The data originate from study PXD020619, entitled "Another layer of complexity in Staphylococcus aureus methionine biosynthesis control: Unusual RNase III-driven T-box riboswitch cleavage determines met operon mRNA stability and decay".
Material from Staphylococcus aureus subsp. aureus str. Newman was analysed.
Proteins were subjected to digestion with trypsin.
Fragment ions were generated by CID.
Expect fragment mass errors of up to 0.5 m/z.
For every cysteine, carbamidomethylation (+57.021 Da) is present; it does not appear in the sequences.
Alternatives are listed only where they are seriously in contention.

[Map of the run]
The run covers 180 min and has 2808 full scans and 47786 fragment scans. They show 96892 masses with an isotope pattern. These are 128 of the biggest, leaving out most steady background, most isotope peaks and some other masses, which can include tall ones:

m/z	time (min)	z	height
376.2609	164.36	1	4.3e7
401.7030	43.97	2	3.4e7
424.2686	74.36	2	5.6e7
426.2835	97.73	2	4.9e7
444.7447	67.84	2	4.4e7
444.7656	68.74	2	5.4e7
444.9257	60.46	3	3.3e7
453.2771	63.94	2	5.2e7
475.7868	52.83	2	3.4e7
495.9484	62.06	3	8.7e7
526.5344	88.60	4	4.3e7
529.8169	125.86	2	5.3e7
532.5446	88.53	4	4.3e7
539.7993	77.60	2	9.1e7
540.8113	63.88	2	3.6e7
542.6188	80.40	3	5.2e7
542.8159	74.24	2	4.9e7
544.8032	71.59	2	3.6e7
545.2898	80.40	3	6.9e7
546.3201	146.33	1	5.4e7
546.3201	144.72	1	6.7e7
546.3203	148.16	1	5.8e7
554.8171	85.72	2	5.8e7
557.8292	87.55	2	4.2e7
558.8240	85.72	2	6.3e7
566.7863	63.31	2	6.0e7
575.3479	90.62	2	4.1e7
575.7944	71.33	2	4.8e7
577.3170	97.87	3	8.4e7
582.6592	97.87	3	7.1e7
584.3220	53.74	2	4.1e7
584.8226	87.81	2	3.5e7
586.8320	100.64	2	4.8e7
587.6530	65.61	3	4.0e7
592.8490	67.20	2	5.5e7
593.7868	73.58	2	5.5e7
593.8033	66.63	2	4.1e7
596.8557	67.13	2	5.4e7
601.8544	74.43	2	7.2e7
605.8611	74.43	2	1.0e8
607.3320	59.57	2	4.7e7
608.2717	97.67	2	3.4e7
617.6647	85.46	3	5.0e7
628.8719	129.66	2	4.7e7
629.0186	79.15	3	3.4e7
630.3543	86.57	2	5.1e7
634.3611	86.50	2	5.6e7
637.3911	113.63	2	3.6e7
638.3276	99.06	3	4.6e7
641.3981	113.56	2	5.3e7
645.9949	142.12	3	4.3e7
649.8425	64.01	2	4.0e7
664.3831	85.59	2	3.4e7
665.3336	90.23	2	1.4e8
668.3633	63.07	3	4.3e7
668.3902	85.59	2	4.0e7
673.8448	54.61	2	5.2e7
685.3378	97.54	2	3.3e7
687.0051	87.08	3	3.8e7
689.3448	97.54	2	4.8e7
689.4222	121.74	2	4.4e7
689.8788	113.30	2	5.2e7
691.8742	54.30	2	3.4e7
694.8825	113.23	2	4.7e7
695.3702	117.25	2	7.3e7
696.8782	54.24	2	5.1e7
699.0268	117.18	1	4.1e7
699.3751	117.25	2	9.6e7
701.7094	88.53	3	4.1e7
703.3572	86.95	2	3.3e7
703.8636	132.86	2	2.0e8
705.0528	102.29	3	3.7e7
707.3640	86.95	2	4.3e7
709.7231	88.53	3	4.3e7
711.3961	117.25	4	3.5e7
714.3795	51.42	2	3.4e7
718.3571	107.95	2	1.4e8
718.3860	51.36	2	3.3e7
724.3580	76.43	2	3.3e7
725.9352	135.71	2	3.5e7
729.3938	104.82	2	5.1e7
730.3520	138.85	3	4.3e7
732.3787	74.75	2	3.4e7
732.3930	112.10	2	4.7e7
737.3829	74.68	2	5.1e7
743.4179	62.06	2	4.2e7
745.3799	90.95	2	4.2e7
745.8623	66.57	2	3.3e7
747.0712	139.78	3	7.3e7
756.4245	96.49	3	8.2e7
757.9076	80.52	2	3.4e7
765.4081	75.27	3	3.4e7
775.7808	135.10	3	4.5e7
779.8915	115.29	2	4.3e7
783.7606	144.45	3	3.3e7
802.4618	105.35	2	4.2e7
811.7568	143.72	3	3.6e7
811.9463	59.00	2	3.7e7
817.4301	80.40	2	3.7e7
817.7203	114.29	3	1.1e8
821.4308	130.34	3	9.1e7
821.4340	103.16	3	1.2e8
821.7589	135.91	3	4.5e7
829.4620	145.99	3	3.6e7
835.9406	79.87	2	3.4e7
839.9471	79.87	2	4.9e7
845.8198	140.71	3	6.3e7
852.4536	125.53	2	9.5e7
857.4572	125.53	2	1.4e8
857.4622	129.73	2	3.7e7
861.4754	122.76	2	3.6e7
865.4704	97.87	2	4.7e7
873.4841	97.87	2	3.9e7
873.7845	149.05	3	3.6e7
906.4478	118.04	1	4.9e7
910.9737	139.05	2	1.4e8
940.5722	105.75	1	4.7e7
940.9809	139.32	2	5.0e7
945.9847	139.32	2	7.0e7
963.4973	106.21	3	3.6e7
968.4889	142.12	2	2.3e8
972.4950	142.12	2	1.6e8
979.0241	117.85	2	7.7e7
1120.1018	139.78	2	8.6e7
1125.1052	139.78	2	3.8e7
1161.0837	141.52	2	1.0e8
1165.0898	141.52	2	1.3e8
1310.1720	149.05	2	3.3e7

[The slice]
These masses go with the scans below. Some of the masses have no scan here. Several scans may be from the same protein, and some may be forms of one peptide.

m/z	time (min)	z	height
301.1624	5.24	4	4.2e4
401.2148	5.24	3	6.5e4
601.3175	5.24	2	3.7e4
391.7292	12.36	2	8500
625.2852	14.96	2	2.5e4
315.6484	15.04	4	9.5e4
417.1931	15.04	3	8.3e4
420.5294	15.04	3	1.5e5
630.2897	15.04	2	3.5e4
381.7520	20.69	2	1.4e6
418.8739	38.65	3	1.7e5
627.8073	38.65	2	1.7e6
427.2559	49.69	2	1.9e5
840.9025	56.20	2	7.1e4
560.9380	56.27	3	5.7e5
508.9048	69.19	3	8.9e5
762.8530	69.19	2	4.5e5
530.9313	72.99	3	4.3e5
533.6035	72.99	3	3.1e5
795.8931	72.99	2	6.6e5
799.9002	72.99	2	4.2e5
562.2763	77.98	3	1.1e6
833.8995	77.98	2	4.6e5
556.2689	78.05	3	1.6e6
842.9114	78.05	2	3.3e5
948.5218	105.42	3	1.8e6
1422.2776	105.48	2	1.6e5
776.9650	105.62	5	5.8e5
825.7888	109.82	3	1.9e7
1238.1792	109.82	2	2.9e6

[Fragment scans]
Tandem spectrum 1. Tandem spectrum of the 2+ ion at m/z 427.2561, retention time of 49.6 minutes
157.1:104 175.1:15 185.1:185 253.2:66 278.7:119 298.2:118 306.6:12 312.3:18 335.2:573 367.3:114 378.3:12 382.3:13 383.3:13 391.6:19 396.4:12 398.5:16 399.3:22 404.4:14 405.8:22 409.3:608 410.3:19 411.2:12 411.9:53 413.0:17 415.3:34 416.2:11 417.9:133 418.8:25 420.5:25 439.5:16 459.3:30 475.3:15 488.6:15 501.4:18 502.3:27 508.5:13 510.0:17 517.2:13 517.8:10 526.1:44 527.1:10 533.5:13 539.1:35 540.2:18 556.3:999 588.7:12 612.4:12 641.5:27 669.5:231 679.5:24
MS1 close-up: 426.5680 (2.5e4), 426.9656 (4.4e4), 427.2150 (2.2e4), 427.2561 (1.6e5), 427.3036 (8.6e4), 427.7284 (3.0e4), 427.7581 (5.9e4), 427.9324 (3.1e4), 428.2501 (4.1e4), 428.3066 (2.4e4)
Top hit: AILPFHR (almost certain)
Source protein: Homoserine dehydrogenase (metL, A0A0H3K8E1)
Peak identities: 459.3 y3 | 556.3 y4 | 278.7 y4^2 | 669.5 y5 | 335.2 y5^2 | 185.1 b2 | 298.2 b3 | 679.5 b6 | 367.3 a4 | 157.1 a2 or y1-18

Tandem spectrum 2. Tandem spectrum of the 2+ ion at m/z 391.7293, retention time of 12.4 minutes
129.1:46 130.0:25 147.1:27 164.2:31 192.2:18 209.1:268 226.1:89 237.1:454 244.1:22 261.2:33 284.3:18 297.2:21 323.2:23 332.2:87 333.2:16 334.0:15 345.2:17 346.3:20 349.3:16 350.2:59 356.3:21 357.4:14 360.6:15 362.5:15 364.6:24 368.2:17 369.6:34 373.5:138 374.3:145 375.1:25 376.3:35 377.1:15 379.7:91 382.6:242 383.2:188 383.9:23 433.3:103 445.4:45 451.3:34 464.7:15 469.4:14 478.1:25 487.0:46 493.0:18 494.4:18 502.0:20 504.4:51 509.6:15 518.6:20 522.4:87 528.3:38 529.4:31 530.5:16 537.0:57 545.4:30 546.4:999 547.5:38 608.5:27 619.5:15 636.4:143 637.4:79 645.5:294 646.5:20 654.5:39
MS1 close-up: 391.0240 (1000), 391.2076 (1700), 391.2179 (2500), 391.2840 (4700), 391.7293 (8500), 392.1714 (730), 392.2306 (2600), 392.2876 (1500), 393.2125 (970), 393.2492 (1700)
Top hit: HVITANK (almost certain)
Source protein: Homoserine dehydrogenase (metL, A0A0H3K8E1)
Peak identities: 147.1 y1 | 261.2 y2 | 433.3 y4 | 546.4 y5 | 645.5 y6 | 323.2 y6^2 | 237.1 b2 | 350.2 b3 | 451.3 b4 | 226.1 b4^2 | 522.4 b5 | 636.4 b6 | 244.1 y2-17 | 528.3 y5-18 | 504.4 b5-18 | 209.1 a2 | 332.2 y3 or b3-18 | 382.6 p-18^2 | 547.5 y5 13C | 646.5 y6 13C

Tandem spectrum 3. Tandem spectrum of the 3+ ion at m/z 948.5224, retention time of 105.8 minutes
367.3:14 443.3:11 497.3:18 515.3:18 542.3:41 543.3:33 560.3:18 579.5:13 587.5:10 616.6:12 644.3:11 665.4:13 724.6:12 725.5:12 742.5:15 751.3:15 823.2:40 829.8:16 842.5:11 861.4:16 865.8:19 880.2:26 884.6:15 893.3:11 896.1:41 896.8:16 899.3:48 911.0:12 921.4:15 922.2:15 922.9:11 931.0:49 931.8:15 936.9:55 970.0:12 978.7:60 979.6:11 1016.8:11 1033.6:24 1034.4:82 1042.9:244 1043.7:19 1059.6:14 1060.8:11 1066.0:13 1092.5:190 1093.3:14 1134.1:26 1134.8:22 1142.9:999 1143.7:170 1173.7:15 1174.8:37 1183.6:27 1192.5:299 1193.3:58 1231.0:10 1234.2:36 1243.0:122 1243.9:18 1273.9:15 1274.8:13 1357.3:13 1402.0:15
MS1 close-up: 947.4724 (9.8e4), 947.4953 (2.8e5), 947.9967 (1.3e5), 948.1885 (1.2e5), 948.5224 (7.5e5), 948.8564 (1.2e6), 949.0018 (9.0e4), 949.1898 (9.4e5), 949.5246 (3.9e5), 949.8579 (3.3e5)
Top hit: MGGNTVTVQNLEVVQVDTENK[Label:13C(6)15N(2)]VILVK[Label:13C(6)15N(2)] (almost certain)
Source protein: Large ribosomal subunit protein uL3 (rplC, A6QJ92)
Peak identities: 1174.8 y10 | 978.7 y17^2 | 1042.9 y18^2 | 1092.5 y19^2 | 1142.9 y20^2 | 1192.5 y21^2 | 1243.0 y22^2 | 1033.6 y18-18^2 | 1034.4 y18-17^2 | 542.3 b6-18

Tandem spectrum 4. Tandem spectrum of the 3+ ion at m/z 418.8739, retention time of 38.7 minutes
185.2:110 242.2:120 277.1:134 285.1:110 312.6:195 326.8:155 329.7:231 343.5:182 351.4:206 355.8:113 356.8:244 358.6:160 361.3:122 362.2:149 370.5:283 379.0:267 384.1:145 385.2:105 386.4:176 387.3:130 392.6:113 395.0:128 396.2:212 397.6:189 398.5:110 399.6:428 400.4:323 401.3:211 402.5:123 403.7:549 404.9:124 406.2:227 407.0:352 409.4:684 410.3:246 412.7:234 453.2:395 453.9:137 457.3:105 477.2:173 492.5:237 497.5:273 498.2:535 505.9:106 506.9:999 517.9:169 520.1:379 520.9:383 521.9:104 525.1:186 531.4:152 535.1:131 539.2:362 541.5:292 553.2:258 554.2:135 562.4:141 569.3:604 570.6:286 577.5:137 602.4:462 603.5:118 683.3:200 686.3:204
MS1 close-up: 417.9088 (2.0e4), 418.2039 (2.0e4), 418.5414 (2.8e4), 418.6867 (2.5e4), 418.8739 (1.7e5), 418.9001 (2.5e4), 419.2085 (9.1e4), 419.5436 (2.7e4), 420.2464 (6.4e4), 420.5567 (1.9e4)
Top hit: no confident match

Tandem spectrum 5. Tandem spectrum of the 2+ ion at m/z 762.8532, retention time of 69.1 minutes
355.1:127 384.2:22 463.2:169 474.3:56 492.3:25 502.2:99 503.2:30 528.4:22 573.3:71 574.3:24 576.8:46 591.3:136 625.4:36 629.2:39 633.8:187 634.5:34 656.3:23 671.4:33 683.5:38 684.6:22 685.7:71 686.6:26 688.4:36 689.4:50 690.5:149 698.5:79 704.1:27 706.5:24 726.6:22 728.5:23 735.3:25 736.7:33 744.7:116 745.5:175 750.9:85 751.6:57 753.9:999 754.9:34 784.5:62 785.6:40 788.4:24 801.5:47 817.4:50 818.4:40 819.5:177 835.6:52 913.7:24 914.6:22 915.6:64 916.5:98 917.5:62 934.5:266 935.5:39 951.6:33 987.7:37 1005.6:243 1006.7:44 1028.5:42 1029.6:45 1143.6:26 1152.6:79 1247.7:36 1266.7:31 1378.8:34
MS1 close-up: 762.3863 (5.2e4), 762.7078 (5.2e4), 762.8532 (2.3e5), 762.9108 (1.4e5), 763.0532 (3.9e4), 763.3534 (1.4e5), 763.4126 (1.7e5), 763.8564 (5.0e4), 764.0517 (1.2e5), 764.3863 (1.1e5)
Top hit: EENFADEVKGQMK (almost certain)
Source protein: Elongation factor Ts (tsf, P64054)
Peak identities: 463.2 y4 | 690.5 y6 | 819.5 y7 | 934.5 y8 | 1005.6 y9 | 1152.6 y10 | 576.8 y10^2 | 1266.7 y11 | 633.8 y11^2 | 698.5 y12^2 | 1247.7 b11 | 801.5 y7-18 | 355.1 b3-18 | 502.2 b4-18 | 573.3 b5-18 | 688.4 b6-18 | 817.4 b7-18 | 492.3 a4 | 591.3 b5 or y5 | 916.5 y8-18 or b8-18 | 753.9 p-18^2 | 935.5 y8 13C | 1006.7 y9 13C

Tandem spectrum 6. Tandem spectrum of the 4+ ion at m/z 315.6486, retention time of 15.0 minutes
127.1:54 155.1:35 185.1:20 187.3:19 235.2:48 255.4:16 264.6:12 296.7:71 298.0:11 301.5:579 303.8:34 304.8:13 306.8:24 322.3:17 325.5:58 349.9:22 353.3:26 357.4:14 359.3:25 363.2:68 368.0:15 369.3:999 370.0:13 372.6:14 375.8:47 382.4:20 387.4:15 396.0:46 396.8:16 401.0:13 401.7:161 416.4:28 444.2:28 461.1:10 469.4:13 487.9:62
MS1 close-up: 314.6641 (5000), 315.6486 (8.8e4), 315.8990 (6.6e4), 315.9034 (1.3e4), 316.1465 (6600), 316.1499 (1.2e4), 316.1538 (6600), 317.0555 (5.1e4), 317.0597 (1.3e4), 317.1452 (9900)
Top hit: GPMSHGSHFHR[Label:13C(6)15N(4)] (almost certain)
Source protein: Large ribosomal subunit protein uL3 (rplC, A6QJ92)
Peak identities: 185.1 y1 | 375.8 y6^2 | 444.2 y7^2 | 487.9 y8^2 | 369.3 y9^3 | 401.7 y10^3 | 155.1 b2 | 127.1 a2

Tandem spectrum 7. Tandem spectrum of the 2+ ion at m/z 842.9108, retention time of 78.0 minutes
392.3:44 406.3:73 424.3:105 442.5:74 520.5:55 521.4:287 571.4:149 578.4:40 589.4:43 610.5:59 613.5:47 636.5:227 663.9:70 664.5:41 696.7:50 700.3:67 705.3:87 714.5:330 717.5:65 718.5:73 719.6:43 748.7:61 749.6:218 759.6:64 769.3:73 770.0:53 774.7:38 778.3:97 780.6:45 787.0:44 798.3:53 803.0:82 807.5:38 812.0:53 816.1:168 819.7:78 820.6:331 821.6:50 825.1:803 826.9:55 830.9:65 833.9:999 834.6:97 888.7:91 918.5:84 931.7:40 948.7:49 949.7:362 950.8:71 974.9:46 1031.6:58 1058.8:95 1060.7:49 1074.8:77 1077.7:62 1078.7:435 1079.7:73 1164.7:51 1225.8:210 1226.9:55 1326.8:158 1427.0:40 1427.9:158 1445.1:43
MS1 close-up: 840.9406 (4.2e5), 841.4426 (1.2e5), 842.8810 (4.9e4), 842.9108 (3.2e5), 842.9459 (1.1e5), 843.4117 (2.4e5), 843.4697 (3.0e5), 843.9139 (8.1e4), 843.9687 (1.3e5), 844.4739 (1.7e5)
Top hit: EQTTFEEALDEAK[Label:13C(6)15N(2)]R[Label:13C(6)15N(4)] (almost certain)
Source protein: Homoserine dehydrogenase (metL, A0A0H3K8E1)
Peak identities: 392.3 y3 | 521.4 y4 | 636.5 y5 | 749.6 y6 | 820.6 y7 | 949.7 y8 | 1078.7 y9 | 1225.8 y10 | 613.5 y10^2 | 1326.8 y11 | 1427.9 y12 | 714.5 y12^2 | 1164.7 b10 | 931.7 y8-18 | 1060.7 y9-18 | 442.5 b4-18 | 589.4 b5-18 | 718.5 b6-18 | 918.5 b8-18 | 1031.6 b9-18 | 833.9 p-18^2 | 719.6 b6-18 13C | 821.6 y7 13C | 950.8 y8 13C | 1079.7 y9 13C | 1226.9 y10 13C

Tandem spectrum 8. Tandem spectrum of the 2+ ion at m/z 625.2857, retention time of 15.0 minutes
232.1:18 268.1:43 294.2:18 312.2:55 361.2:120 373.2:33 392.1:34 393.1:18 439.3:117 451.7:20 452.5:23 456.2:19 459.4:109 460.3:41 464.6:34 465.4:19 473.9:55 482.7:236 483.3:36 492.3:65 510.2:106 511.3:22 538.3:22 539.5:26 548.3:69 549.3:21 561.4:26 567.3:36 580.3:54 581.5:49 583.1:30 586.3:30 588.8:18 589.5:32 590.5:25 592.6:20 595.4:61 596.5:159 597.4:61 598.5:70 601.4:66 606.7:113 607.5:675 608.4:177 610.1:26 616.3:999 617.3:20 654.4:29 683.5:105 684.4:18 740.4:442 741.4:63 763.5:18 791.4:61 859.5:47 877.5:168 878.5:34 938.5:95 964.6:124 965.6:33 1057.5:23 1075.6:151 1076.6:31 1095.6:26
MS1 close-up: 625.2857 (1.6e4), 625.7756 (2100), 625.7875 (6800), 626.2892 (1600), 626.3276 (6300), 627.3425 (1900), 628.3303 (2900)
Top hit: GPMSHGSHFHR (almost certain)
Source protein: Large ribosomal subunit protein uL3 (rplC, A6QJ92)
Peak identities: 312.2 y2 | 459.4 y3 | 596.5 y4 | 683.5 y5 | 740.4 y6 | 877.5 y7 | 439.3 y7^2 | 964.6 y8 | 482.7 y8^2 | 1095.6 y9 | 548.3 y9^2 | 373.2 b4 | 510.2 b5 | 567.3 b6 | 654.4 b7 | 791.4 b8 | 938.5 b9 | 1075.6 b10 | 859.5 y7-18 | 492.3 b5-18 | 1057.5 b10-18 | 616.3 p-18^2 | 460.3 y3 13C | 511.3 b5 13C | 597.4 y4 13C | 684.4 y5 13C | 741.4 y6 13C | 878.5 y7 13C | 965.6 y8 13C | 1076.6 b10 13C

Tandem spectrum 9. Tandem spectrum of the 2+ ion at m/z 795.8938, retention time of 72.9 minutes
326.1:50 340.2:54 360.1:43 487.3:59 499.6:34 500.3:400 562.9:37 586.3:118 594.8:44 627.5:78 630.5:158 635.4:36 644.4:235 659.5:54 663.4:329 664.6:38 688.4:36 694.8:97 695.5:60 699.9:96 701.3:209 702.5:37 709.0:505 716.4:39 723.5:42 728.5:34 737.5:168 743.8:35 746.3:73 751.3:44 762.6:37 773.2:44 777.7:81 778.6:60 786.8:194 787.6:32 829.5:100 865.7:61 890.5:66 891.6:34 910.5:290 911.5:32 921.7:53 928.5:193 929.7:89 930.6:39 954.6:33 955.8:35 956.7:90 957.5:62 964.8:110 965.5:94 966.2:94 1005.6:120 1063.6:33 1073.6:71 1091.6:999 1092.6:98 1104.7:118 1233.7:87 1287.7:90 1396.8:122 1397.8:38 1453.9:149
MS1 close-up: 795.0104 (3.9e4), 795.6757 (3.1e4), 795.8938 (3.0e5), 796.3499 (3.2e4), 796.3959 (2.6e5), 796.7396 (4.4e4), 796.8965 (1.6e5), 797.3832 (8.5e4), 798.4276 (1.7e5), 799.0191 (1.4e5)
Top hit: HGYEVDKVYPVEGV (almost certain)
Source protein: Homoserine dehydrogenase (metL, A0A0H3K8E1)
Peak identities: 500.3 y5 | 663.4 y6 | 890.5 y8 | 1005.6 y9 | 1104.7 y10 | 1233.7 y11 | 1396.8 y12 | 1453.9 y13 | 487.3 b4 | 586.3 b5 | 701.3 b6 | 829.5 b7 | 928.5 b8 | 1091.6 b9 | 1287.7 b11 | 644.4 b11^2 | 709.0 b12^2 | 737.5 b13^2 | 340.2 b3-18 | 910.5 b8-18 | 1073.6 b9-18 | 1063.6 a9 | 786.8 p-18^2 | 702.5 b6 13C | 891.6 y8 13C | 929.7 b8 13C | 1092.6 b9 13C | 1397.8 y12 13C

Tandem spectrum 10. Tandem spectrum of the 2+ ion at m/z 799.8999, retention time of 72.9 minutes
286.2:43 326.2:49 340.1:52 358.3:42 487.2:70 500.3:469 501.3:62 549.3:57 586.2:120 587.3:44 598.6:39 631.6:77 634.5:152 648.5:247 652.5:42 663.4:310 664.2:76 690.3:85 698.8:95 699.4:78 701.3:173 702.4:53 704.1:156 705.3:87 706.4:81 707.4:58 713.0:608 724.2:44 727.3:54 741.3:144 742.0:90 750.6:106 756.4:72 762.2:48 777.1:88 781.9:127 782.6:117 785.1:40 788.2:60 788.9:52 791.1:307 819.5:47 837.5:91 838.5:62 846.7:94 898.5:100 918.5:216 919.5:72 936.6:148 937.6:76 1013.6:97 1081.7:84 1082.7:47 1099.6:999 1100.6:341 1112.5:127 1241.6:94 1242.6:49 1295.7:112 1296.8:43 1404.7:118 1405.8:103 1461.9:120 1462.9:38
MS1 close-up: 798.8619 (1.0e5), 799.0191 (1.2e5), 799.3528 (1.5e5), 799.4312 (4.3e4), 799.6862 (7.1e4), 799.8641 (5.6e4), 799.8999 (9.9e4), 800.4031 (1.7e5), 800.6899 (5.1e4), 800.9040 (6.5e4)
Compared with scan 9, this peptide measures about 8.01 Da heavier. Shared peaks include that scan's b4, b5, b6, y5 and y6. Moved by the same mass, divided by the ion's charge: scan 9's b7 to 837.5, b8 to 936.6, b9 to 1099.6, b11 to 1295.7, b11^2 to 648.5.
Top hit: HGYEVDK[Label:13C(6)15N(2)]VYPVEGV (almost certain)
Source protein: Homoserine dehydrogenase (metL, A0A0H3K8E1)
Peak identities: 500.3 y5 | 663.4 y6 | 898.5 y8 | 1013.6 y9 | 1112.5 y10 | 1241.6 y11 | 1404.7 y12 | 1461.9 y13 | 358.3 b3 | 487.2 b4 | 586.2 b5 | 701.3 b6 | 837.5 b7 | 936.6 b8 | 1099.6 b9 | 1295.7 b11 | 648.5 b11^2 | 713.0 b12^2 | 286.2 y3-18 | 340.1 b3-18 | 819.5 b7-18 | 918.5 b8-18 | 791.1 p-18^2 | 501.3 y5 13C | 587.3 b5 13C | 664.2 y6 13C | 702.4 b6 13C | 838.5 b7 13C | 937.6 b8 13C | 1100.6 b9 13C | 1242.6 y11 13C | 1296.8 b11 13C | 1405.8 y12 13C | 1462.9 y13 13C

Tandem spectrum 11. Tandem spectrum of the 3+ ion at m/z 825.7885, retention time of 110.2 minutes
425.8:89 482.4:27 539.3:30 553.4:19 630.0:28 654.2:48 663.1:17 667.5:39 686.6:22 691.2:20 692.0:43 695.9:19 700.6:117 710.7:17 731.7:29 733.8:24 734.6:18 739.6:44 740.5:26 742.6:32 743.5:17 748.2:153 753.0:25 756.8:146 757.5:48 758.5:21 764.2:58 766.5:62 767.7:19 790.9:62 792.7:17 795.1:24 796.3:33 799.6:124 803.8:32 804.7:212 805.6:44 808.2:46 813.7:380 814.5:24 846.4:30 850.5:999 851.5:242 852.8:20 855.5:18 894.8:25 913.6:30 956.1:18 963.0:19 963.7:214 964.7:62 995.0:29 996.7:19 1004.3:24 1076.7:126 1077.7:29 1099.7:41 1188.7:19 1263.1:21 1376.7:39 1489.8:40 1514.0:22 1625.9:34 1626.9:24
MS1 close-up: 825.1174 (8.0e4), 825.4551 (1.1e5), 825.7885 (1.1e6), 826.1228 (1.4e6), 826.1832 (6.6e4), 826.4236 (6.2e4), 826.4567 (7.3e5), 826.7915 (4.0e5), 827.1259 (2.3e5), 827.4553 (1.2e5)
Top hit: K[Label:13C(6)15N(2)]IGMTQVFGENGELIPVTVVEAK[Label:13C(6)15N(2)] (almost certain)
Source protein: Large ribosomal subunit protein uL3 (rplC, A6QJ92)
Peak identities: 553.4 y5 | 850.5 y8 | 425.8 y8^2 | 963.7 y9 | 482.4 y9^2 | 1076.7 y10 | 1376.7 y13 | 539.3 b5 | 667.5 b6 | 766.5 b7 | 913.6 b8 | 1099.7 b10 | 700.6 b13^2 | 756.8 b14^2 | 1625.9 b15 | 813.7 b15^2 | 804.7 b15-18^2 | 851.5 y8 13C | 964.7 y9 13C | 1077.7 y10 13C | 1626.9 b15 13C

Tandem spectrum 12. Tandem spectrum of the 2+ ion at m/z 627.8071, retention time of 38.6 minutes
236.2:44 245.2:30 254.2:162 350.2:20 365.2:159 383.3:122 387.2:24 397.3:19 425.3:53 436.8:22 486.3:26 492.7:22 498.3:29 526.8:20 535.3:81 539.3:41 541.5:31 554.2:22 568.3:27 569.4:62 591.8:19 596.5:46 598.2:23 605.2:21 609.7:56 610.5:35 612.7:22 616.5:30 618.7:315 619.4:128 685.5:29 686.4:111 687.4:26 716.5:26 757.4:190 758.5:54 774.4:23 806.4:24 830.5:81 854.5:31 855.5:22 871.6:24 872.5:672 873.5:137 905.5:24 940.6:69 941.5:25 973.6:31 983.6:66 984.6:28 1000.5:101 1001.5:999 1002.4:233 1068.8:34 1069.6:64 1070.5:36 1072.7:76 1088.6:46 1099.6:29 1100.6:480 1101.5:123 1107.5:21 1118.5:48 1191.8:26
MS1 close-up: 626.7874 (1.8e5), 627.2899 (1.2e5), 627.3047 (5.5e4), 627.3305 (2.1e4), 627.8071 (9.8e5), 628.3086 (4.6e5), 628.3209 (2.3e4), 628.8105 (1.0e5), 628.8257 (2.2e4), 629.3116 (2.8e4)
Top hit: R[Label:13C(6)15N(4)]EENFADEVK[Label:13C(6)15N(2)] (almost certain)
Source protein: Elongation factor Ts (tsf, P64054)
Peak identities: 254.2 y2 | 383.3 y3 | 498.3 y4 | 569.4 y5 | 716.5 y6 | 830.5 y7 | 1088.6 y9 | 425.3 b3 | 539.3 b4 | 686.4 b5 | 757.4 b6 | 872.5 b7 | 1001.5 b8 | 1100.6 b9 | 236.2 y2-18 | 365.2 y3-18 | 854.5 b7-18 | 983.6 b8-18 | 397.3 a3 | 618.7 p-18^2 | 687.4 b5 13C | 758.5 b6 13C | 873.5 b7 13C | 1002.4 b8 13C | 1101.5 b9 13C

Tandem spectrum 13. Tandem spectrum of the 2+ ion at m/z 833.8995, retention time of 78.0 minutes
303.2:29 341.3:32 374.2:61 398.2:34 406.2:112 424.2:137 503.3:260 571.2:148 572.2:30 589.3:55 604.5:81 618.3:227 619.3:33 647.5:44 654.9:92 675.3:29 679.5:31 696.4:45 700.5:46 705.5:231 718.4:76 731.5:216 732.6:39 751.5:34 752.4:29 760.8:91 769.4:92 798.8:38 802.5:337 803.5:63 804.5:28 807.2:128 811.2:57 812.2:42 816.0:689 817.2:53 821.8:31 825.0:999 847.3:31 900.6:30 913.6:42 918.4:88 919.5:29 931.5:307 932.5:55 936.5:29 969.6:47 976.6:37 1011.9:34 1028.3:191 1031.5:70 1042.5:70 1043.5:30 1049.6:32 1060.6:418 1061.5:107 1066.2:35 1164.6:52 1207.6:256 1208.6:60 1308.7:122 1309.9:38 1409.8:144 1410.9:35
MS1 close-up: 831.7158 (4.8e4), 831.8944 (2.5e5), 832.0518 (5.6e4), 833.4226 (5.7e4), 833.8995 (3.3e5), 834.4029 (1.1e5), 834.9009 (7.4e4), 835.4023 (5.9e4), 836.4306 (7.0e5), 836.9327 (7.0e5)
Against scan 7, this peptide measures about 18.02 Da lighter. The peaks in common include scan 7's b10. Moved by the same mass: scan 7's y3 to 374.2, y4 to 503.3, y5 to 618.3, y6 to 731.5, y7 to 802.5.
Top hit: EQTTFEEALDEAKR (almost certain)
Source protein: Homoserine dehydrogenase (metL, A0A0H3K8E1)
Peak identities: 303.2 y2 | 374.2 y3 | 503.3 y4 | 618.3 y5 | 731.5 y6 | 802.5 y7 | 931.5 y8 | 1060.6 y9 | 1207.6 y10 | 604.5 y10^2 | 1308.7 y11 | 654.9 y11^2 | 1409.8 y12 | 705.5 y12^2 | 769.4 y13^2 | 936.5 b8 | 1049.6 b9 | 1164.6 b10 | 913.6 y8-18 | 1042.5 y9-18 | 341.3 b3-18 | 589.3 b5-18 | 718.4 b6-18 | 847.3 b7-18 | 918.4 b8-18 | 1031.5 b9-18 | 825.0 p-18^2 | 619.3 y5 13C | 732.6 y6 13C | 803.5 y7 13C | 932.5 y8 13C | 1061.5 y9 13C | 1208.6 y10 13C | 1309.9 y11 13C | 1410.9 y12 13C

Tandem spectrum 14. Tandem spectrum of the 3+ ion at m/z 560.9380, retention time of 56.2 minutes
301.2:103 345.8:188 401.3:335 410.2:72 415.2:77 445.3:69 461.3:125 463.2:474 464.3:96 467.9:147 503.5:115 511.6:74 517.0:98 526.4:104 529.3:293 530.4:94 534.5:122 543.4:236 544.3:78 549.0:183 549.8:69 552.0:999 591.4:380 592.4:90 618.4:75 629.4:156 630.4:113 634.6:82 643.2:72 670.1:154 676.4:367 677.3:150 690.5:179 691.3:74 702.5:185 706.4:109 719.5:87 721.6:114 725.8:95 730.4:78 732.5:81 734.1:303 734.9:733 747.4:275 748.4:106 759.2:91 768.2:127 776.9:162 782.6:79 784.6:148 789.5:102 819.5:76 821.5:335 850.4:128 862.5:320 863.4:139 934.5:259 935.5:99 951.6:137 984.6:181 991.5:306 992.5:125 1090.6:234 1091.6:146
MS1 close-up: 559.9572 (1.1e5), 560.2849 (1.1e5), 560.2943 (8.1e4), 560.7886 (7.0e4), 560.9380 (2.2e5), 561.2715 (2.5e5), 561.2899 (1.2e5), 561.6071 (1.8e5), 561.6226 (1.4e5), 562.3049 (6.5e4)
Relative to scan 5, this peptide measures about 156.10 Da heavier. Recurring here: that scan's y4, y6, y7 and y8.
Top hit: REENFADEVKGQMK (almost certain)
Source protein: Elongation factor Ts (tsf, P64054)
Peak identities: 463.2 y4 | 591.4 y5 | 690.5 y6 | 345.8 y6^2 | 819.5 y7 | 410.2 y7^2 | 934.5 y8 | 467.9 y8^2 | 503.5 y9^2 | 415.2 b3 | 529.3 b4 | 676.4 b5 | 747.4 b6 | 862.5 b7 | 991.5 b8 | 1090.6 b9 | 702.5 b12^2 | 768.2 b13^2 | 445.3 y4-18 | 730.4 b6-17 | 629.4 b11-18^2 | 719.5 a6 | 464.3 y4 13C | 530.4 b4 13C | 592.4 y5 13C | 677.3 b5 13C | 691.3 y6 13C | 748.4 b6 13C | 863.4 b7 13C | 935.5 y8 13C | 992.5 b8 13C | 1091.6 b9 13C

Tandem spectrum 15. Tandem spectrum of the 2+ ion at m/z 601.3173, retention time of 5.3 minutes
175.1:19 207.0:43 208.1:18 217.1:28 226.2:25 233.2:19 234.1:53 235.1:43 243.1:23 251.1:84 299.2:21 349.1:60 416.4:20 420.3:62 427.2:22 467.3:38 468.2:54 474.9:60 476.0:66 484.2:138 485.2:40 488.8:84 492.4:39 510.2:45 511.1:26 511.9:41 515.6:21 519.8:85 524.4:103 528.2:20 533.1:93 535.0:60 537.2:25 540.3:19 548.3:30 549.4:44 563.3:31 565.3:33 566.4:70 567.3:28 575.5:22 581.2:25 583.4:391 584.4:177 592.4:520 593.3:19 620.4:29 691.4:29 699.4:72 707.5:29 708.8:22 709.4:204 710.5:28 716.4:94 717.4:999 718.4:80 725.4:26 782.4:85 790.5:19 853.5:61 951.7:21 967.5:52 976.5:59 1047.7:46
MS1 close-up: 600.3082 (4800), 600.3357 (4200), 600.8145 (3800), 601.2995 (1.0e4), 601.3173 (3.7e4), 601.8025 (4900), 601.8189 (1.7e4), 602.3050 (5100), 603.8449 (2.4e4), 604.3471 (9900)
Top hit: YANK[Label:13C(6)15N(2)]PAEGHAK[Label:13C(6)15N(2)] (almost certain)
Source protein: Large ribosomal subunit protein uL3 (rplC, A6QJ92)
Peak identities: 226.2 y2 | 420.3 y4 | 549.4 y5 | 620.4 y6 | 717.4 y7 | 853.5 y8 | 427.2 y8^2 | 484.2 y9^2 | 519.8 y10^2 | 235.1 b2 | 349.1 b3 | 485.2 b4 | 782.4 b7 | 976.5 b9 | 488.8 b9^2 | 1047.7 b10 | 524.4 b10^2 | 699.4 y7-18 | 217.1 b2-18 | 467.3 b4-18 | 468.2 b4-17 | 565.3 b5-17 | 592.4 p-18^2 | 718.4 y7 13C

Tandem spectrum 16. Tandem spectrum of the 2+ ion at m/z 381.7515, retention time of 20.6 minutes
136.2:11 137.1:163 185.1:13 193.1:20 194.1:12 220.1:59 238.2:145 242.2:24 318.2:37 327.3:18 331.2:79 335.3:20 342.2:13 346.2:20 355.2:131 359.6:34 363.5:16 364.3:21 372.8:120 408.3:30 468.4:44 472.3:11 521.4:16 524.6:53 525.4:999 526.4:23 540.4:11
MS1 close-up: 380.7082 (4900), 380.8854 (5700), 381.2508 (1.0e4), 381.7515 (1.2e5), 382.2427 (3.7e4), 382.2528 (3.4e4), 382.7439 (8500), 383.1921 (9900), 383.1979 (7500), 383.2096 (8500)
Top hit: TK[Label:13C(6)15N(2)]GILGR[Label:13C(6)15N(4)] (almost certain)
Source protein: Large ribosomal subunit protein uL3 (rplC, A6QJ92)
Peak identities: 185.1 y1 | 242.2 y2 | 355.2 y3 | 468.4 y4 | 525.4 y5 | 331.2 y6^2 | 238.2 b2 | 408.3 b4 | 521.4 b5 | 220.1 b2-18 | 372.8 p-18^2 | 526.4 y5 13C

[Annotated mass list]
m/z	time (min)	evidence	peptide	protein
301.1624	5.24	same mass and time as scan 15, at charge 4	YANK[Label:13C(6)15N(2)]PAEGHAK[Label:13C(6)15N(2)]	rplC
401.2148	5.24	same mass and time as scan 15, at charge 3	YANK[Label:13C(6)15N(2)]PAEGHAK[Label:13C(6)15N(2)]	rplC
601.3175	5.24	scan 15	YANK[Label:13C(6)15N(2)]PAEGHAK[Label:13C(6)15N(2)]	rplC
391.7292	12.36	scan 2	HVITANK	metL
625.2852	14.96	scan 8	GPMSHGSHFHR	rplC
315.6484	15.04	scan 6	GPMSHGSHFHR[Label:13C(6)15N(4)]	rplC
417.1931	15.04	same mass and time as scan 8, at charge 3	GPMSHGSHFHR	rplC
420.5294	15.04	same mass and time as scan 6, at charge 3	GPMSHGSHFHR[Label:13C(6)15N(4)]	rplC
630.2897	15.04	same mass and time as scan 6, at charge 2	GPMSHGSHFHR[Label:13C(6)15N(4)]	rplC
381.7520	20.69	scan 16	TK[Label:13C(6)15N(2)]GILGR[Label:13C(6)15N(4)]	rplC
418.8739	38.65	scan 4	unknown	-
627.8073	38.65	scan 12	R[Label:13C(6)15N(4)]EENFADEVK[Label:13C(6)15N(2)]	tsf
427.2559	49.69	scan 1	AILPFHR	metL
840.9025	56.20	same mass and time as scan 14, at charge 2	REENFADEVKGQMK	tsf
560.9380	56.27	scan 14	REENFADEVKGQMK	tsf
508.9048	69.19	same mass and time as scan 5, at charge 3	EENFADEVKGQMK	tsf
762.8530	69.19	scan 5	EENFADEVKGQMK	tsf
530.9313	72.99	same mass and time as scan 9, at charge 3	HGYEVDKVYPVEGV	metL
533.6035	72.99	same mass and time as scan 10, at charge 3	HGYEVDK[Label:13C(6)15N(2)]VYPVEGV	metL
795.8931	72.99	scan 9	HGYEVDKVYPVEGV	metL
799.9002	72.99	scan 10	HGYEVDK[Label:13C(6)15N(2)]VYPVEGV	metL
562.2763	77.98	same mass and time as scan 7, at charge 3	EQTTFEEALDEAK[Label:13C(6)15N(2)]R[Label:13C(6)15N(4)]	metL
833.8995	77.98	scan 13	EQTTFEEALDEAKR	metL
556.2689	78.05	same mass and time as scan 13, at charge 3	EQTTFEEALDEAKR	metL
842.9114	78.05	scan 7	EQTTFEEALDEAK[Label:13C(6)15N(2)]R[Label:13C(6)15N(4)]	metL
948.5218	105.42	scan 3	MGGNTVTVQNLEVVQVDTENK[Label:13C(6)15N(2)]VILVK[Label:13C(6)15N(2)]	rplC
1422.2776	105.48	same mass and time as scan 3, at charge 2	MGGNTVTVQNLEVVQVDTENK[Label:13C(6)15N(2)]VILVK[Label:13C(6)15N(2)]	rplC
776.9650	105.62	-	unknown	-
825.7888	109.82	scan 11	K[Label:13C(6)15N(2)]IGMTQVFGENGELIPVTVVEAK[Label:13C(6)15N(2)]	rplC
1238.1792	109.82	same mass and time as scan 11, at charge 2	K[Label:13C(6)15N(2)]IGMTQVFGENGELIPVTVVEAK[Label:13C(6)15N(2)]	rplC

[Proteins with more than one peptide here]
- Scans 1, 2, 7, 9, 10 and 13: 4 peptides of Homoserine dehydrogenase (metL, A0A0H3K8E1). These scans cover residues 99-105, 172-185, 377-383 and 413-426 of its 426 residues.
- Scans 3, 6, 8, 11, 15 and 16: 5 peptides of Large ribosomal subunit protein uL3 (rplC, A6QJ92). These scans cover residues 2-31, 68-78, 139-149 and 173-198 of its 220 residues.
- Scans 5, 12 and 14: 3 peptides of Elongation factor Ts (tsf, P64054). These scans cover residues 280-293 of its 293 residues.